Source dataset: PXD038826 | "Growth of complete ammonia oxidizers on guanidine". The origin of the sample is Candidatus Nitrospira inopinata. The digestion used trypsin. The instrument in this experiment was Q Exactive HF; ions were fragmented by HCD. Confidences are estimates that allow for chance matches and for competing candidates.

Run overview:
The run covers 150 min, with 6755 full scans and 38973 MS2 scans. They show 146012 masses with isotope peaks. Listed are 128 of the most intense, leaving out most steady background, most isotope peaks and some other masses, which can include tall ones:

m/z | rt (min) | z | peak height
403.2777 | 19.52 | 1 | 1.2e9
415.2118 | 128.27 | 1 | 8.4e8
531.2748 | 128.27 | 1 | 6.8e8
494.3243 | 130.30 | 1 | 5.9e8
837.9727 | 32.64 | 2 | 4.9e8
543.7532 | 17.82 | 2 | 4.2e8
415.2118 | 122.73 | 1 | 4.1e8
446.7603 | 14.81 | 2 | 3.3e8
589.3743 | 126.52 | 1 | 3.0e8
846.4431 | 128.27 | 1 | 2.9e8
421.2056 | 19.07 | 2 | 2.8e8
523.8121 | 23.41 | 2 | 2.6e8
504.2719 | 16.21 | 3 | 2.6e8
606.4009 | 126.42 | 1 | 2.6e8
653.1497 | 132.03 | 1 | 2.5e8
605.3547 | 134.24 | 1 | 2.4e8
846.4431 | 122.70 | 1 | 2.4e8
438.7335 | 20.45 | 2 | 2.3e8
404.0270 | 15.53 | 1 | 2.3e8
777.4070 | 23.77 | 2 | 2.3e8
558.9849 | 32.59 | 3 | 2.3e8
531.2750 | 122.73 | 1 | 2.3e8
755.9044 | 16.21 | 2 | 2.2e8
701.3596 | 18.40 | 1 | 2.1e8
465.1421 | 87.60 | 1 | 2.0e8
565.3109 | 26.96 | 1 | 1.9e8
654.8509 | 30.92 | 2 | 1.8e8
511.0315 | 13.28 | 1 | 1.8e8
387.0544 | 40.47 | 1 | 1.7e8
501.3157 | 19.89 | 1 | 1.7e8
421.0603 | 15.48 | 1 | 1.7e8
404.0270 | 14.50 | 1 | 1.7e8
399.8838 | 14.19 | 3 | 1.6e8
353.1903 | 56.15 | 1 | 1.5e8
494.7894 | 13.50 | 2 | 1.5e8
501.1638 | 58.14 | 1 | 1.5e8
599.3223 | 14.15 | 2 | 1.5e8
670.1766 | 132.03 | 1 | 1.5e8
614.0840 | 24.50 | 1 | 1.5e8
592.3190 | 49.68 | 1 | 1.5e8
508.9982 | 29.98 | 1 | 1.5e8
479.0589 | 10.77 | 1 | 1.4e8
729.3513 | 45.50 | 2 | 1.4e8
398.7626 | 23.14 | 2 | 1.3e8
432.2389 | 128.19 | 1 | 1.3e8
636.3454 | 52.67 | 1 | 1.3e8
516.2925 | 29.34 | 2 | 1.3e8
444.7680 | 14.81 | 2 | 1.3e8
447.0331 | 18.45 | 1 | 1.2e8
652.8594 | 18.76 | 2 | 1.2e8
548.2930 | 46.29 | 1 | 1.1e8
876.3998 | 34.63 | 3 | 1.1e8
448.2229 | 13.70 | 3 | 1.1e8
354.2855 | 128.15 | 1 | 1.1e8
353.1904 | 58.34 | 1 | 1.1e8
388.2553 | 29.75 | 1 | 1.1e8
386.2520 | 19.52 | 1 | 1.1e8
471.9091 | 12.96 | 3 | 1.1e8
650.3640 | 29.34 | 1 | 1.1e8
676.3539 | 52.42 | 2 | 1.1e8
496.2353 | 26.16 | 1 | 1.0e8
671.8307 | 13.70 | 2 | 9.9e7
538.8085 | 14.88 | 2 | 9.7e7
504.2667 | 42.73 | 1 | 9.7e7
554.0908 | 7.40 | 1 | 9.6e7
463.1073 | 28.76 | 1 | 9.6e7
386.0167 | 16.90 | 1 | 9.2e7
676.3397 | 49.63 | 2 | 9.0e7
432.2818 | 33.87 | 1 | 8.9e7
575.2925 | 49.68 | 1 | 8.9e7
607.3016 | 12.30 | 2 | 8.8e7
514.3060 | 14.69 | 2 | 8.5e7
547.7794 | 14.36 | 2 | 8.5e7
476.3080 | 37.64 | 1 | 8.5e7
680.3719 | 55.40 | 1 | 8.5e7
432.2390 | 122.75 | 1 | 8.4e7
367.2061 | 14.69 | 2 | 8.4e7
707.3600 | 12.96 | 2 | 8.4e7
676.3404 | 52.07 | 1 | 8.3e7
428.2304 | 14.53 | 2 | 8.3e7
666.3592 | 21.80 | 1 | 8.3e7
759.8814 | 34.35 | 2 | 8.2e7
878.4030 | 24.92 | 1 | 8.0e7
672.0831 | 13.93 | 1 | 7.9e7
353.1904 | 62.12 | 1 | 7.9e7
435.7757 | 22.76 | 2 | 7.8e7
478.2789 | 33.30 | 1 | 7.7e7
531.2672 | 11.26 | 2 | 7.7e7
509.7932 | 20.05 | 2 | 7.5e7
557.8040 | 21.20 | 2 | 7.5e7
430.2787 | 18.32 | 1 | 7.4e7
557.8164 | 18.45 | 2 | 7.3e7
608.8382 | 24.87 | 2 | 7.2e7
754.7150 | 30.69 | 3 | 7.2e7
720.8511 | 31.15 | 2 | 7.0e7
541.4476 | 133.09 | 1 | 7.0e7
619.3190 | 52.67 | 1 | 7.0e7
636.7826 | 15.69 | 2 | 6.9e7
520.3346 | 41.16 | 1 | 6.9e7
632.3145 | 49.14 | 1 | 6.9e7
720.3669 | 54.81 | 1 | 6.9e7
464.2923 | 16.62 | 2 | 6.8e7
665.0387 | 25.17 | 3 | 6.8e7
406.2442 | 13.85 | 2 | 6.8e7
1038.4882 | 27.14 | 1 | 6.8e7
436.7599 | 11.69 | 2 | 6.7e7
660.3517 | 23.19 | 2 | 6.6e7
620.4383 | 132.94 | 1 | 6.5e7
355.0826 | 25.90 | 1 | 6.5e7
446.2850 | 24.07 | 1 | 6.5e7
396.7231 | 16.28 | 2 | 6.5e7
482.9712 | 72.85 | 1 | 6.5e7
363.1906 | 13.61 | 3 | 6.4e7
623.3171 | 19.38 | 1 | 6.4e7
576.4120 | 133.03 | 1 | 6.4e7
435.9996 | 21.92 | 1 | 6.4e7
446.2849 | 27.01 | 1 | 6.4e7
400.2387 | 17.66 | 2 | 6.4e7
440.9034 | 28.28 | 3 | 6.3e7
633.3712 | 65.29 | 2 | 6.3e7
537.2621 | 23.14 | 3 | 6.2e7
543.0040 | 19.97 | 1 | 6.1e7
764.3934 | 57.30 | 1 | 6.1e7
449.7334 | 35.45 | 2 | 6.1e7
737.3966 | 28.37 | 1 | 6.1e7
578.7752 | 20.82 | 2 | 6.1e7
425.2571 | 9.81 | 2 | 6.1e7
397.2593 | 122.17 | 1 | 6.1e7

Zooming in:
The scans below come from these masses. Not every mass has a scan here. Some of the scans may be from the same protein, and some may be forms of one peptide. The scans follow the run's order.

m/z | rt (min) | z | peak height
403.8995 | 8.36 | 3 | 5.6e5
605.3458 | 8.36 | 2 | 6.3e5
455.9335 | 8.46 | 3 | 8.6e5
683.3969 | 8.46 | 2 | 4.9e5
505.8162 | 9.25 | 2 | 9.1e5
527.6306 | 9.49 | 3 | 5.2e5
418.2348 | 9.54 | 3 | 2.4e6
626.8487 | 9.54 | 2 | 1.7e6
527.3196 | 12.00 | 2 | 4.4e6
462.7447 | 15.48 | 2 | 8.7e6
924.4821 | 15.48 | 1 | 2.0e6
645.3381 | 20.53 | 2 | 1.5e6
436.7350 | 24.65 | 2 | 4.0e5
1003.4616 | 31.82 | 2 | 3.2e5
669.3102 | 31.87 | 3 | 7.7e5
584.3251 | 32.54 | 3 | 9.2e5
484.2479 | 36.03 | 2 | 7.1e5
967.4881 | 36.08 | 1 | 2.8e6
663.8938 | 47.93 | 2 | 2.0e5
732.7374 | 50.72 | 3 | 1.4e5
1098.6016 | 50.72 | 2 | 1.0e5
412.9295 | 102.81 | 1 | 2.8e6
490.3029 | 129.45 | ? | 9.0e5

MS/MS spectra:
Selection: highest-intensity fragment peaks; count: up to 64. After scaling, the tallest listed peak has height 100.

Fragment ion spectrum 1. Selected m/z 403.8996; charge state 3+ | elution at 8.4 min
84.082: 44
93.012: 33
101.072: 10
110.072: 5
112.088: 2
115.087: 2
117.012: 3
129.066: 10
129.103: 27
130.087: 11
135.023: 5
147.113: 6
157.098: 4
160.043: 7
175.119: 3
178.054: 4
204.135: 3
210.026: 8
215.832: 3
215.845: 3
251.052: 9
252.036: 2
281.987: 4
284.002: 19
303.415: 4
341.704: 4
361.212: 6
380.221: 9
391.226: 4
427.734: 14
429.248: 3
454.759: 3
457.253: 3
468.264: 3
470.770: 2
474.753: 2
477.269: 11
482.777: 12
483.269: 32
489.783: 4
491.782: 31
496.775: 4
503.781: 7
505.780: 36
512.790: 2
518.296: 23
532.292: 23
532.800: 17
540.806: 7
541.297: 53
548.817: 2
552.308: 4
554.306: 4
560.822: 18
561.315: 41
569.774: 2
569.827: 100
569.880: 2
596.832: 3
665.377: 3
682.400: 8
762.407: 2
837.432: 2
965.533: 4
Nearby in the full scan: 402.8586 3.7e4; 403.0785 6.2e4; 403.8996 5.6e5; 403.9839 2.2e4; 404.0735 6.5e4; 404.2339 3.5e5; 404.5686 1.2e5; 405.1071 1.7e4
Leading candidate: AGVGSRPRPAGGK (99%)
Peaks accounted for:
y1: 147.113
y2: 204.135
y5: 429.248
y7: 682.400
y7++: 341.704
y10++: 491.782
y11+++: 361.212
y12++: 569.827
y12+++: 380.221
b2: 129.066
b8++: 391.226
b11++: 503.781
b12++: 532.292
y1-H2O: 129.103
y1-NH3: 130.087
y7-NH3: 665.377
y9-NH3++: 454.759
y10-NH3: 965.533
y10-H2O++: 482.777
y10-NH3++: 483.269
y11-NH3++: 532.800
y12-H2O++: 560.822
y12-NH3++: 561.315
a2: 101.072
internal GV: 157.098
imm(K-NH3): 84.082
imm(R-NH3): 112.088

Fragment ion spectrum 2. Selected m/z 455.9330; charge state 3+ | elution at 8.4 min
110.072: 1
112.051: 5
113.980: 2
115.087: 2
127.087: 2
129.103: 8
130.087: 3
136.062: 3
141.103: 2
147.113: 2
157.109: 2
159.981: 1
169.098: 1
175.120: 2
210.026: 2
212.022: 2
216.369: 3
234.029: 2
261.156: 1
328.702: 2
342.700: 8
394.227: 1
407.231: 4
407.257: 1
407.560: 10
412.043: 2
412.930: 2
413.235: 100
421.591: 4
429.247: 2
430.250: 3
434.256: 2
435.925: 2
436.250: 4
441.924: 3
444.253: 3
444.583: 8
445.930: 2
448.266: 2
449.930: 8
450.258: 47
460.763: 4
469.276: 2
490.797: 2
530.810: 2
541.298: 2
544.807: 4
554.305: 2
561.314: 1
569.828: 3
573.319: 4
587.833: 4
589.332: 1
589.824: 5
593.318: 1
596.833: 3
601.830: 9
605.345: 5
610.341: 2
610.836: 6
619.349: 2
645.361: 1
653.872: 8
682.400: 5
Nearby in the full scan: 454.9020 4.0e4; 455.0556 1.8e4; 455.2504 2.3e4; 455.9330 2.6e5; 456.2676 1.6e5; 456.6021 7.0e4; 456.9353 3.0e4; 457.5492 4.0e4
Compared with scan 1, this peptide measures about 156.10 Da heavier. The peaks in common include scan 1's y1, y5, y7 and y12++. Shifted by that mass, divided by the ion's charge: scan 1's b8++ to 469.276 (b9++ here), b12++ to 610.341 (b13++ here).
Leading candidate: RAGVGSRPRPAGGK (90%)
Peaks accounted for:
y1: 147.113
y3: 261.156
y5: 429.247
y7: 682.400
y12++: 569.828
y13++: 605.345
b7++: 342.700
b9++: 469.276
b13++: 610.341
y1-H2O: 129.103
y1-NH3: 130.087
y12-NH3++: 561.314
y13-NH3++: 596.833
b9-NH3++: 460.763
b11-NH3++: 544.807
b12-NH3++: 573.319
b13-NH3++: 601.830
p-H2O+++: 449.930
p-NH3+++: 450.258

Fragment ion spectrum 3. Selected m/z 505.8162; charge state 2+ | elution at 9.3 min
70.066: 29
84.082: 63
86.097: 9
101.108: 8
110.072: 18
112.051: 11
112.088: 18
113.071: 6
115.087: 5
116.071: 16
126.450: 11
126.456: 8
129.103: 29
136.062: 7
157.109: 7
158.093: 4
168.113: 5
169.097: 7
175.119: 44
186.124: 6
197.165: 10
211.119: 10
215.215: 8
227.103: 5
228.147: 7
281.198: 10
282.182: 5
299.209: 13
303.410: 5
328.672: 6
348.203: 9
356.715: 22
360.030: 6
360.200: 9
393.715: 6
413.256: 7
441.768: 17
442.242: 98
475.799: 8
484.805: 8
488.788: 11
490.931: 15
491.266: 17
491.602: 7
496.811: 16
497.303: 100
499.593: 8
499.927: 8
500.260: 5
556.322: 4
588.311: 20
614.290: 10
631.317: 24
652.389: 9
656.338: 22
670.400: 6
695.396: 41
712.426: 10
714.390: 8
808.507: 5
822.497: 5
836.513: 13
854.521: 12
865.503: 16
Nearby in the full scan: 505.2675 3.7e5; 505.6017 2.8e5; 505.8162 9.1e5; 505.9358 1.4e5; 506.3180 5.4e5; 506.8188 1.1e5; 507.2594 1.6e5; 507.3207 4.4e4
Leading candidate: KGLPVRGQR (99%)
Peaks accounted for:
y1: 175.119
y3: 360.200
y6: 712.426
y6++: 356.715
y7++: 413.256
y8++: 441.768
b2: 186.124
b3: 299.209
b8: 836.513
y1-H2O: 157.109
y1-NH3: 158.093
y6-NH3: 695.396
y6-NH3++: 348.203
y8-NH3: 865.503
b2-H2O: 168.113
b2-NH3: 169.097
b3-H2O: 281.198
b3-NH3: 282.182
a1: 101.108
p-H2O++: 496.811
p-NH3++: 497.303
imm(P): 70.066
imm(K-NH3): 84.082
imm(L/I): 86.097
imm(R-NH3): 112.088

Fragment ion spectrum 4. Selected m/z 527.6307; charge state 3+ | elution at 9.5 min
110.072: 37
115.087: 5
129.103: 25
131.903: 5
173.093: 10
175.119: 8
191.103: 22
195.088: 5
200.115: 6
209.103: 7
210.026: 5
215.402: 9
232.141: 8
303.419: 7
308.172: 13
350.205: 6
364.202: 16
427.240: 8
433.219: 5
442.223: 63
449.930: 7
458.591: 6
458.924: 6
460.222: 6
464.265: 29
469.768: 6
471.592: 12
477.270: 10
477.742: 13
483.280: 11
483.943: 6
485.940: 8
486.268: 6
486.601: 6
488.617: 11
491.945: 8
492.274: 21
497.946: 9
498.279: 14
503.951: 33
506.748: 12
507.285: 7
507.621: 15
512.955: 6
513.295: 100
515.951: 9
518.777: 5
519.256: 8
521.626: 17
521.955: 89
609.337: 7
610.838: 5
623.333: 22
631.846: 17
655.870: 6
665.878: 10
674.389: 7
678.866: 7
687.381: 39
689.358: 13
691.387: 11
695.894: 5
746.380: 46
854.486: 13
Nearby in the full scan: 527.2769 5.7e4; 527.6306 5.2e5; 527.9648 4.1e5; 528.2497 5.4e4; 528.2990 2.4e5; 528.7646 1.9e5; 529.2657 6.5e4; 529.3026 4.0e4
Leading candidate: (carb)-RAGVGSRPRPAGGKTA (40%)
Peaks accounted for:
y2: 191.103
y9: 854.486
y14++: 655.870
y15++: 691.387
b1: 200.115
b4: 427.240
b7++: 364.202
b13++: 631.846
b14++: 695.894
y2-H2O: 173.093
y6-H2O: 486.268
b13-NH3++: 623.333
b14-NH3++: 687.381
p-H2O+++: 521.626
p-NH3+++: 521.955

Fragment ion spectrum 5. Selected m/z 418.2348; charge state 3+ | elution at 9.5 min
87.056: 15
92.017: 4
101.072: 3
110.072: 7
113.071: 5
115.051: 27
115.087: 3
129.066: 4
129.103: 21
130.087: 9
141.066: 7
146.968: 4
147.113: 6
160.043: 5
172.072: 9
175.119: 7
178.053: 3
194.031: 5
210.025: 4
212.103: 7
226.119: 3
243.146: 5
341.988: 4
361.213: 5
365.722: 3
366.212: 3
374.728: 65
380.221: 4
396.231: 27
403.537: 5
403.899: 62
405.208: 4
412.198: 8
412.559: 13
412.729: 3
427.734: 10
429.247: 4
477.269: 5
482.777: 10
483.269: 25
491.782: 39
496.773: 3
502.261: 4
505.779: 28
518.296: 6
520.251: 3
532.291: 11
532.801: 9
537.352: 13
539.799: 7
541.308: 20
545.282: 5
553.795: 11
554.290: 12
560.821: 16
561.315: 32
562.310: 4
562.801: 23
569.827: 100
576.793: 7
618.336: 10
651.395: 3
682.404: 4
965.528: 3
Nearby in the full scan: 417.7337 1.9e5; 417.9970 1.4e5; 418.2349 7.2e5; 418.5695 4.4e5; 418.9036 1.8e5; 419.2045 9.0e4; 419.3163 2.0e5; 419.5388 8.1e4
Relative to scan 1, this peptide measures about 43.01 Da heavier. Recurring here: scan 1's y1, y5, y7, y10++, y11+++, y12++ and y12+++. Moved by the same mass, divided by the ion's charge: that scan's b2 to 172.072, b8++ to 412.729, b12++ to 553.795.
Leading candidate: (carb)-AGVGSRPRPAGGK (80%)
Peaks accounted for:
y1: 147.113
y5: 429.247
y7: 682.404
y10++: 491.782
y11+++: 361.213
y12++: 569.827
y12+++: 380.221
b1: 115.051
b2: 172.072
b8++: 412.729
b10++: 496.773
b12++: 553.795
y1-H2O: 129.103
y1-NH3: 130.087
y10-NH3: 965.528
y10-H2O++: 482.777
y10-NH3++: 483.269
y11-NH3++: 532.801
y12-H2O++: 560.821
y12-NH3++: 561.315
b12-NH3++: 545.282
a1: 87.056
a3: 243.146
p-NH3+++: 412.559
internal AG-CO: 101.072
internal AG: 129.066
internal PAG: 226.119

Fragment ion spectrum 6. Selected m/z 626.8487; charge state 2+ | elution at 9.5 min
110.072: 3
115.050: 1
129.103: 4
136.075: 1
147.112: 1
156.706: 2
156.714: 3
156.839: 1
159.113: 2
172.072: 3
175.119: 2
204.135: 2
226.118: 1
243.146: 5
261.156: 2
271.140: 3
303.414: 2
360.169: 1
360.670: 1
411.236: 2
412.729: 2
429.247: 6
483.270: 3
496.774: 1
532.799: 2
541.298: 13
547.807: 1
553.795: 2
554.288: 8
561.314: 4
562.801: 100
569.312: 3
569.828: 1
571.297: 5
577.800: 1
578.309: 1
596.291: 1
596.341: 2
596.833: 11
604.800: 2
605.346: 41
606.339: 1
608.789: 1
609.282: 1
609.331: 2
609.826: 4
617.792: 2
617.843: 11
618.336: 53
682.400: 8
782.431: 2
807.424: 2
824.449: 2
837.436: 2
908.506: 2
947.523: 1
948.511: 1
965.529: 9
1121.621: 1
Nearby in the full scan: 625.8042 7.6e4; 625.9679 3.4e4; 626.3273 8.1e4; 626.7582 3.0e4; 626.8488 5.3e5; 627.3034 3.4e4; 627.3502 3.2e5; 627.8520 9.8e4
Against scan 1, the neutral mass is about 43.01 Da heavier. Recurring here: scan 1's y1, y2, y5, y7 and y12++. Shifted by that mass, divided by the ion's charge: scan 1's b2 to 172.072, b8++ to 412.729, b12++ to 553.795.
Leading candidate: (carb)-AGVGSRPRPAGGK (90%)
Peaks accounted for:
y1: 147.112
y2: 204.135
y3: 261.156
y5: 429.247
y7: 682.400
y12++: 569.828
b1: 115.050
b2: 172.072
b3: 271.140
b6: 571.297
b8: 824.449
b8++: 412.729
b10++: 496.774
b12++: 553.795
y1-H2O: 129.103
y9-NH3: 908.506
y10-NH3: 965.529
y10-NH3++: 483.270
y11-NH3++: 532.799
y12-NH3: 1121.621
y12-NH3++: 561.314
b8-NH3: 807.424
a3: 243.146
p-H2O++: 617.843
p-NH3++: 618.336
internal PAG: 226.118

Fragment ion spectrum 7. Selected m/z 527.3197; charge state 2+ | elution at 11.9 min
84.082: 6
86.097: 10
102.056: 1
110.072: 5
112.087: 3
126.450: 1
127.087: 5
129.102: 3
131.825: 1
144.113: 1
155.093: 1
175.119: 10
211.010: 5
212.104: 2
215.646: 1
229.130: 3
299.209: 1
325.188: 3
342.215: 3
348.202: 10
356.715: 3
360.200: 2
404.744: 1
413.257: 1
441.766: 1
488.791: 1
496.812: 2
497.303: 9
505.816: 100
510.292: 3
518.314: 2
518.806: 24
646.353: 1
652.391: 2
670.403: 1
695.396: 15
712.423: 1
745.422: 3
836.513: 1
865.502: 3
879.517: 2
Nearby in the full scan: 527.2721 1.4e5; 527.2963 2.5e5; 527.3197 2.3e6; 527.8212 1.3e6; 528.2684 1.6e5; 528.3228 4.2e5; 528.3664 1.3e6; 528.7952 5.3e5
Compared with scan 3, this peptide measures about 43.01 Da heavier. Recurring here: that scan's y1, y3, y6, y6++, y7++ and y8++. Moved by the same mass: scan 3's b2 to 229.130, b3 to 342.215, b8 to 879.517.
Leading candidate: K(carb)GLPVRGQR (60%); alternatively (carb)-KGLPVRGQR (30%)
Fragments explained for the first candidate:
y1: 175.119
y3: 360.200
y6: 712.423
y6++: 356.715
y7++: 413.257
y8++: 441.766
b2: 229.130
b3: 342.215
b8: 879.517
y6-NH3: 695.396
y6-NH3++: 348.202
y7-NH3++: 404.744
y8-NH3: 865.502
b2-NH3: 212.104
b3-NH3: 325.188
a1: 144.113
p-H2O++: 518.314
p-NH3++: 518.806
imm(L/I): 86.097
imm(R-NH3): 112.087

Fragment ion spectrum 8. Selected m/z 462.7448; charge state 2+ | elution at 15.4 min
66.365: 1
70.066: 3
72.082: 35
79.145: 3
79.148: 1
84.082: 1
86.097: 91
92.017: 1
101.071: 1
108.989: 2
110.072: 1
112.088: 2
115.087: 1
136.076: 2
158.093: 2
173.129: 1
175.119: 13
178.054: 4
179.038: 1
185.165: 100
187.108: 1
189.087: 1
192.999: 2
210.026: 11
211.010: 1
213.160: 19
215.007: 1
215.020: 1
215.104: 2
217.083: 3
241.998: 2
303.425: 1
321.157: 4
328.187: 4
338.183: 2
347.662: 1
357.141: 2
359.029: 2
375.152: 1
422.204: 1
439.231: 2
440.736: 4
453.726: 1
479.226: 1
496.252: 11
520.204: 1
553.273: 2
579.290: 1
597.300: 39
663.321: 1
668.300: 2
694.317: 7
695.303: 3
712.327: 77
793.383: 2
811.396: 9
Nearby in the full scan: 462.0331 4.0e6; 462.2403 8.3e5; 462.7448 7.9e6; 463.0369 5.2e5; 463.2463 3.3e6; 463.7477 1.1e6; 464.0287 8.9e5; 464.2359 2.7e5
Leading candidate: LVDTGTYR (99%)
Peaks accounted for:
y1: 175.119
y2: 338.183
y3: 439.231
y4: 496.252
y5: 597.300
y6: 712.327
y7: 811.396
b2: 213.160
b3: 328.187
y1-NH3: 158.093
y2-NH3: 321.157
y3-NH3: 422.204
y4-NH3: 479.226
y5-H2O: 579.290
y6-H2O: 694.317
y6-NH3: 695.303
y6-H2O++: 347.662
y7-H2O: 793.383
a2: 185.165
internal VD-CO: 187.108
internal DT-CO: 189.087
internal VD: 215.104
internal DT: 217.083
internal DTGT: 375.152
imm(V): 72.082
imm(L/I): 86.097
imm(R-NH3): 112.088
imm(Y): 136.076

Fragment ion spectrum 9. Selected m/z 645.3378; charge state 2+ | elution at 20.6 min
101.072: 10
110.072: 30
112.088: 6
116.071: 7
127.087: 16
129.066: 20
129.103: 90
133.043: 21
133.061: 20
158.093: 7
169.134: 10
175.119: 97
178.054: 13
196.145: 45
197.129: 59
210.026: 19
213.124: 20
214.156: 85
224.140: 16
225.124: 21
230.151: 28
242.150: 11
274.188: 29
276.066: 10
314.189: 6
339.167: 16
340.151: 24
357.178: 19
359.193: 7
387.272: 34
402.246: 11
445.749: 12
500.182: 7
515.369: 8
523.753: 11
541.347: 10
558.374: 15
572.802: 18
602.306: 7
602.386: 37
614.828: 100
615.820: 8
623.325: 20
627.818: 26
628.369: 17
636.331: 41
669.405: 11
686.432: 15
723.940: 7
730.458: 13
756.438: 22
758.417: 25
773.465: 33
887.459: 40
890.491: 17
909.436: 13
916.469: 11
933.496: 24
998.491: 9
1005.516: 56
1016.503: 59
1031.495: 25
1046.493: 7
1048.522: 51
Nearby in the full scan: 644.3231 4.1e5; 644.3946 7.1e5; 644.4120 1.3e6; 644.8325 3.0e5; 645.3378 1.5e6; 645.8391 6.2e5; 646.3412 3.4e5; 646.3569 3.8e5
Leading candidate: QIDC(cam)SQK(carb)LVR (90%)
Peaks accounted for:
y1: 175.119
y2: 274.188
y3: 387.272
y4: 558.374
y5: 686.432
y6: 773.465
y7: 933.496
y8: 1048.522
b2: 242.150
b3: 357.178
y1-NH3: 158.093
y4-NH3: 541.347
y5-NH3: 669.405
y6-NH3: 756.438
y7-NH3: 916.469
y8-NH3: 1031.495
b2-H2O: 224.140
b2-NH3: 225.124
b3-H2O: 339.167
b3-NH3: 340.151
b4-NH3: 500.182
a1: 101.072
a2: 214.156
p-H2O++: 636.331
internal DC(cam): 276.066
imm(R-NH3): 112.088
imm(C(cam)): 133.043

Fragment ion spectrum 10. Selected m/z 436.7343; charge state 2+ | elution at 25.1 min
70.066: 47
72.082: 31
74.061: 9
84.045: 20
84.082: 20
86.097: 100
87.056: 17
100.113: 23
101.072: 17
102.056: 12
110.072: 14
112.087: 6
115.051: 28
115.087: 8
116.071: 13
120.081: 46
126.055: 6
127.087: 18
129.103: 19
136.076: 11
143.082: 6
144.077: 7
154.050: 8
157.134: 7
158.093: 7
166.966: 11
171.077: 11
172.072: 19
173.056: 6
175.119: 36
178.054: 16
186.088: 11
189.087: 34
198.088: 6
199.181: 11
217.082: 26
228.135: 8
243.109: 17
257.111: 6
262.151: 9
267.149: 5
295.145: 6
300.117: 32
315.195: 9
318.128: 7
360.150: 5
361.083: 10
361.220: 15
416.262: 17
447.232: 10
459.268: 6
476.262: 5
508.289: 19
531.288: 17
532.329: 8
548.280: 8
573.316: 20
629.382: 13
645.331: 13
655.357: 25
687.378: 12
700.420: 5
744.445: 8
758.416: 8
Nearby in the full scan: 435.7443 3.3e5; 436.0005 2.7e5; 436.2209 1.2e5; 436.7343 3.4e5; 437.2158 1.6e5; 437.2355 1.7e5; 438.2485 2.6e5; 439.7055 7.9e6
Leading candidate: (carb)-AAGVDGAIR (85%)
Peaks accounted for:
y1: 175.119
y4: 416.262
y5: 531.288
y7: 687.378
y8: 758.416
b1: 115.051
b2: 186.088
b3: 243.109
a1: 87.056
a2: 158.093
internal AGV: 228.135
imm(V): 72.082
imm(L/I): 86.097
imm(R-NH3): 112.087

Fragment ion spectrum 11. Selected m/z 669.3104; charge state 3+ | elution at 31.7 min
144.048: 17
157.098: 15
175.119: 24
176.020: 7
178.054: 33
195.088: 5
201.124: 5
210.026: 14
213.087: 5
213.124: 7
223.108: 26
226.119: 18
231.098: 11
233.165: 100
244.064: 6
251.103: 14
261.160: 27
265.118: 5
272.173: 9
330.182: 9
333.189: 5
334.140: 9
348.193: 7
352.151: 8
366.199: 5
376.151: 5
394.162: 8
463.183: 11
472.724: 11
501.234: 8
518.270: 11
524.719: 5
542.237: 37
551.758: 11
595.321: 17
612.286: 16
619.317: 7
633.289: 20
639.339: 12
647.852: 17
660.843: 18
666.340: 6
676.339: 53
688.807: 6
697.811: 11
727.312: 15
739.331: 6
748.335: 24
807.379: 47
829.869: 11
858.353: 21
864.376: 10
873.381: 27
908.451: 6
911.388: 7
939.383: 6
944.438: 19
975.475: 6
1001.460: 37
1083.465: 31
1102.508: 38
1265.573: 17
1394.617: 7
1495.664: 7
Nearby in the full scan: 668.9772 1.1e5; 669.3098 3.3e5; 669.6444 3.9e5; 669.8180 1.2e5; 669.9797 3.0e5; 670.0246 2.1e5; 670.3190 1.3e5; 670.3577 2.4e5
Leading candidate: FLSYTEYTGHMGTGQASR (99%)
Peaks accounted for:
y1: 175.119
y3: 333.189
y5: 518.270
y6: 619.317
y7: 676.339
y8: 807.379
y9: 944.438
y9++: 472.724
y10: 1001.460
y10++: 501.234
y11: 1102.508
y11++: 551.758
y12: 1265.573
y12++: 633.289
y13: 1394.617
y13++: 697.811
y14: 1495.664
y14++: 748.335
y15++: 829.869
y16++: 873.381
b2: 261.160
b3: 348.193
y13-H2O++: 688.807
y14-H2O++: 739.331
b3-H2O: 330.182
b16-NH3++: 864.376
a2: 233.165
internal GH: 195.088
internal LS: 201.124
internal TE-H2O: 213.087
internal SY-CO: 223.108
internal TE: 231.098
internal SY: 251.103
internal YT: 265.118
internal SYT-H2O: 334.140
internal SYT: 352.151
internal YTE-H2O: 376.151
internal YTE: 394.162

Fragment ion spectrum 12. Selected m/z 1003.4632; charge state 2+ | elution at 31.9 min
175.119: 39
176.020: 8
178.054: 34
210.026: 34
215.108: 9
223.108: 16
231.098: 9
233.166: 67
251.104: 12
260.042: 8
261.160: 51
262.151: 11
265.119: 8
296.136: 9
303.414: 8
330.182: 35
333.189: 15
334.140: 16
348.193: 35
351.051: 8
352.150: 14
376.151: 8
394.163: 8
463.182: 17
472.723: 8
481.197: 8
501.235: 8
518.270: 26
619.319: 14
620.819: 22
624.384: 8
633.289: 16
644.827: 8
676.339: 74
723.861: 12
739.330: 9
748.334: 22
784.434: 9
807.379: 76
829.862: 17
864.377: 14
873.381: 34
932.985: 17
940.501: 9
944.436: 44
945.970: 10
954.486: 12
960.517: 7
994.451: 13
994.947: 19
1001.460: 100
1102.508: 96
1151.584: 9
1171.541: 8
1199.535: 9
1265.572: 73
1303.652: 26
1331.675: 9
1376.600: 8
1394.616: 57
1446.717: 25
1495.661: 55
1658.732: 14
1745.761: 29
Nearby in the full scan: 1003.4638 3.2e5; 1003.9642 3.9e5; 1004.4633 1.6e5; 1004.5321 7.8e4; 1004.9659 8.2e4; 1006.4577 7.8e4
Same neutral mass as scan 11, in a different charge state and at about the same time. Shared peaks include scan 11's y11, y12, y12++, y13, y14, y14++, y15++ and y16++.
Leading candidate: FLSYTEYTGHMGTGQASR (99%)
Peaks accounted for:
y1: 175.119
y2: 262.151
y3: 333.189
y5: 518.270
y6: 619.319
y7: 676.339
y8: 807.379
y9: 944.436
y9++: 472.723
y10: 1001.460
y10++: 501.235
y11: 1102.508
y12: 1265.572
y12++: 633.289
y13: 1394.616
y14: 1495.661
y14++: 748.334
y15: 1658.732
y15++: 829.862
y16: 1745.761
y16++: 873.381
b2: 261.160
b3: 348.193
b10: 1199.535
y13-H2O: 1376.600
y14-H2O++: 739.330
b3-H2O: 330.182
b16-NH3++: 864.377
a2: 233.166
a10: 1171.541
p-H2O++: 994.451
p-NH3++: 994.947
internal SY-CO: 223.108
internal TE: 231.098
internal SY: 251.104
internal YT: 265.119
internal TGH: 296.136
internal SYT-H2O: 334.140
internal SYT: 352.150
internal YTE-H2O: 376.151
internal YTE: 394.163
internal SYTE: 481.197

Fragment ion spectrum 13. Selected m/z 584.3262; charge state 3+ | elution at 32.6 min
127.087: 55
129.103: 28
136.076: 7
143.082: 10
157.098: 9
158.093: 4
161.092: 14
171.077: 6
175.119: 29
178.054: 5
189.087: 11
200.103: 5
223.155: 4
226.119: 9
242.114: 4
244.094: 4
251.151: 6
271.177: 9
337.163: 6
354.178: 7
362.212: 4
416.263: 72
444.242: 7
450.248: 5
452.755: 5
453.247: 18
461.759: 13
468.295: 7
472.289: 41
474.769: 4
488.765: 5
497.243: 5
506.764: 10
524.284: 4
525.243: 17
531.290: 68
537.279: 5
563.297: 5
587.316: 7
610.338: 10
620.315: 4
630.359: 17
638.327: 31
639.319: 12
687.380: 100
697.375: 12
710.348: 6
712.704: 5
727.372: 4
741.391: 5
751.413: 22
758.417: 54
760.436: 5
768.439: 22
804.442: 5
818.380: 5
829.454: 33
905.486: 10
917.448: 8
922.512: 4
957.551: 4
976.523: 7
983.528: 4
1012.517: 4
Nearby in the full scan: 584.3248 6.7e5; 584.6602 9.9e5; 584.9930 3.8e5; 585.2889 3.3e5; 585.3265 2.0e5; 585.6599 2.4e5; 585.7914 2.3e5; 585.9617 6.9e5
Leading candidate: not identified

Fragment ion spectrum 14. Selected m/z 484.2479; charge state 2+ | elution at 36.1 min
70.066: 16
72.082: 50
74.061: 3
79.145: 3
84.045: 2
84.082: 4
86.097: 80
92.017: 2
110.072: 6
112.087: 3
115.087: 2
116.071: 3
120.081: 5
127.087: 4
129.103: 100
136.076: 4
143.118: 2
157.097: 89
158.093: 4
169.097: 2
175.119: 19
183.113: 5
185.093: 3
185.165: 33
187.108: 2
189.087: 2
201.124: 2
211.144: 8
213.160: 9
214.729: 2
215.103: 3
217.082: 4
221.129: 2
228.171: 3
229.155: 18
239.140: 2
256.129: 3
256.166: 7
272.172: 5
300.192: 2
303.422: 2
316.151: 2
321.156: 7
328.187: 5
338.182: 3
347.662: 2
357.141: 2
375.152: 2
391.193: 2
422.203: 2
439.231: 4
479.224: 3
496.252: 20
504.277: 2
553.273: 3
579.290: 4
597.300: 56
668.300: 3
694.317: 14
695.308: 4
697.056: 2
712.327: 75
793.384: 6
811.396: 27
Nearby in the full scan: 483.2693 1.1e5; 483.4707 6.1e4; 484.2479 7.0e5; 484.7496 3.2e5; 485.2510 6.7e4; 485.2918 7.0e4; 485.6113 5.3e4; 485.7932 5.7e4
Relative to scan 8, this peptide measures about 43.01 Da heavier. The peaks in common include that scan's y1, y2, y3, y4, y5, y6 and y7. Moved by the same mass: that scan's b2 to 256.166.
Leading candidate: (carb)-LVDTGTYR (85%)
Peaks accounted for:
y1: 175.119
y2: 338.182
y3: 439.231
y4: 496.252
y5: 597.300
y6: 712.327
y7: 811.396
b1: 157.097
b2: 256.166
y1-NH3: 158.093
y2-NH3: 321.156
y3-NH3: 422.203
y4-NH3: 479.224
y5-H2O: 579.290
y6-H2O: 694.317
y6-H2O++: 347.662
a1: 129.103
a2: 228.171
internal VD-CO: 187.108
internal DT-CO: 189.087
internal VD: 215.103
internal DT: 217.082
internal VDT: 316.151
internal DTGT: 375.152
imm(V): 72.082
imm(T): 74.061
imm(L/I): 86.097
imm(R-NH3): 112.087
imm(Y): 136.076

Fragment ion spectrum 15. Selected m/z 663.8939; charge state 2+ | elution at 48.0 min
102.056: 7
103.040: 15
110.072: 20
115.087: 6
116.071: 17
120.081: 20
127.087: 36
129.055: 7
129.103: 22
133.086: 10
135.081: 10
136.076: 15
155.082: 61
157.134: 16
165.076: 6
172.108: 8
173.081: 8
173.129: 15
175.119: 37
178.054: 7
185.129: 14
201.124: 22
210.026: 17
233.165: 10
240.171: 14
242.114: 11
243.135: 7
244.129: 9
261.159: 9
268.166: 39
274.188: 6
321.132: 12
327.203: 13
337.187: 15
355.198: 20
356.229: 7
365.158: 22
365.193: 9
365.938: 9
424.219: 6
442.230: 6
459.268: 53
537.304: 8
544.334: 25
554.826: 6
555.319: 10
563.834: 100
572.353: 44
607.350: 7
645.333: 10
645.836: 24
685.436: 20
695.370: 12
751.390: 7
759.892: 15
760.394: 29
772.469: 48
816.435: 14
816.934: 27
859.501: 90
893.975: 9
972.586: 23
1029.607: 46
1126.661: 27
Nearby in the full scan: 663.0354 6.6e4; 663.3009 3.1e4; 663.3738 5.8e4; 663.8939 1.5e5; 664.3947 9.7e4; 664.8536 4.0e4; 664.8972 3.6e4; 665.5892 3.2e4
Leading candidate: ISPGLSSLLGQVR (99%)
Peaks accounted for:
y1: 175.119
y2: 274.188
y4: 459.268
y5: 572.353
y6: 685.436
y7: 772.469
y8: 859.501
y9: 972.586
y10: 1029.607
y11: 1126.661
y11++: 563.834
y12++: 607.350
b2: 201.124
b4: 355.198
b6: 555.319
y11-H2O++: 554.826
b4-H2O: 337.187
b6-H2O: 537.304
a2: 173.129
a4: 327.203
internal PG-CO: 127.087
internal PG: 155.082
internal SPG: 242.114
internal PGL: 268.166
internal PGLSS: 442.230

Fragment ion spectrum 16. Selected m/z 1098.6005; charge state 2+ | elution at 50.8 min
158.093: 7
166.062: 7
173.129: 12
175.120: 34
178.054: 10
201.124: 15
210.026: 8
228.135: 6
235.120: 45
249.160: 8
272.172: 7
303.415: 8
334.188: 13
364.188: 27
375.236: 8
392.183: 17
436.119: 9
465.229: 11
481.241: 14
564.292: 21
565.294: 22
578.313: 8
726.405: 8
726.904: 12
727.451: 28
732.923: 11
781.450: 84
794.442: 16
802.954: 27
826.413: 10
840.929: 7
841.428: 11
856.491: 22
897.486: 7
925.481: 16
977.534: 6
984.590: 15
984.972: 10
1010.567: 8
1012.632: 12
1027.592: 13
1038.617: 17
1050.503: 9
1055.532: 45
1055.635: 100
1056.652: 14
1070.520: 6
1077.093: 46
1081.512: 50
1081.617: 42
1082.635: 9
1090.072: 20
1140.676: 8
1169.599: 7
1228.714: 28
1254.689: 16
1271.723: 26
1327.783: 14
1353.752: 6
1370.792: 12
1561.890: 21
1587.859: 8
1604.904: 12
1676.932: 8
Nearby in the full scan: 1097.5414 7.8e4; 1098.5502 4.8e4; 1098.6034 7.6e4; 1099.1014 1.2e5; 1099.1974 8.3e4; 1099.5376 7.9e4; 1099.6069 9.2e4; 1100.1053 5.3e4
Leading candidate: SIYIDPHVMIK(carb)EGPVVTVR (90%)
Peaks accounted for:
y1: 175.120
y3: 375.236
y7: 727.451
y8: 856.491
y9: 1027.592
y10: 1140.676
y11: 1271.723
y12: 1370.792
y14: 1604.904
y14++: 802.954
b2: 201.124
b3: 364.188
b7: 826.413
b8: 925.481
b10: 1169.599
y1-NH3: 158.093
y9-NH3: 1010.567
y11-NH3: 1254.689
y12-NH3: 1353.752
y14-NH3++: 794.442
a2: 173.129
a8: 897.486
internal PHV: 334.188
internal YID: 392.183
internal PHVM: 465.229
internal PHVMI: 578.313

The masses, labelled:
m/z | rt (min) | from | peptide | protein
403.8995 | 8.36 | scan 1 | AGVGSRPRPAGGK | rpsM
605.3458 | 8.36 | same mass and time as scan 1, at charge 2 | AGVGSRPRPAGGK | rpsM
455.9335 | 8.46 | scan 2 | RAGVGSRPRPAGGK | rpsM
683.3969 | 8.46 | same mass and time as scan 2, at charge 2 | RAGVGSRPRPAGGK | rpsM
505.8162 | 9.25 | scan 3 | KGLPVRGQR | rpsM
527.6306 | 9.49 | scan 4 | (carb)-RAGVGSRPRPAGGKTA (only a guess) | rpsM, if the peptide is right
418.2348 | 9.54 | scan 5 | (carb)-AGVGSRPRPAGGK (uncertain) | rpsM, if the peptide is right
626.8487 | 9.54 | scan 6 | (carb)-AGVGSRPRPAGGK | rpsM
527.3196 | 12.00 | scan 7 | K(carb)GLPVRGQR (site uncertain) | rpsM
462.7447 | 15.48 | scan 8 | LVDTGTYR | rpsM
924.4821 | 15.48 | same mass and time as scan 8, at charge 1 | LVDTGTYR | rpsM
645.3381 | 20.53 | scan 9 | QIDC(cam)SQK(carb)LVR | Surface-adhesin protein E-like domain-containing protein (A0A0S4KTG8)
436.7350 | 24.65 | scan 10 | (carb)-AAGVDGAIR | rpsM
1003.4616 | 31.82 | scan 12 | FLSYTEYTGHMGTGQASR | Surface-adhesin protein E-like domain-containing protein (A0A0S4KTG8)
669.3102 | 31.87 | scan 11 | FLSYTEYTGHMGTGQASR | Surface-adhesin protein E-like domain-containing protein (A0A0S4KTG8)
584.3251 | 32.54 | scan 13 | unknown | -
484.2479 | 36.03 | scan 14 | (carb)-LVDTGTYR | rpsM
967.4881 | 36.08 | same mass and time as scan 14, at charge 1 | (carb)-LVDTGTYR | rpsM
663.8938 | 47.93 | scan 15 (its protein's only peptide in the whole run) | ISPGLSSLLGQVR | Putative Helicase (C-terminal) (A0A0S4KW37) (rests on one peptide)
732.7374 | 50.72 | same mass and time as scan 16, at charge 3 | SIYIDPHVMIK(carb)EGPVVTVR | Surface-adhesin protein E-like domain-containing protein (A0A0S4KTG8)
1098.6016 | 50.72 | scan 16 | SIYIDPHVMIK(carb)EGPVVTVR | Surface-adhesin protein E-like domain-containing protein (A0A0S4KTG8)
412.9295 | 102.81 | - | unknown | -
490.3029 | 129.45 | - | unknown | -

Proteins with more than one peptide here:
- Scans 1, 2, 3, 6, 7, 8, 10 and 14: 5 peptides of Small ribosomal subunit protein uS13 (rpsM, A0A0S4KUC8, Candidatus Nitrospira). These scans cover residues 36-44, 81-88, 94-102 and 114-127 of its 129 residues. Scans 4 and 5 may belong here too.
- Scans 9, 11, 12 and 16: 3 peptides of Surface-adhesin protein E-like domain-containing protein (NITINOP_2099, A0A0S4KTG8, Candidatus Nitrospira). These scans cover residues 45-63 and 95-122 of its 150 residues.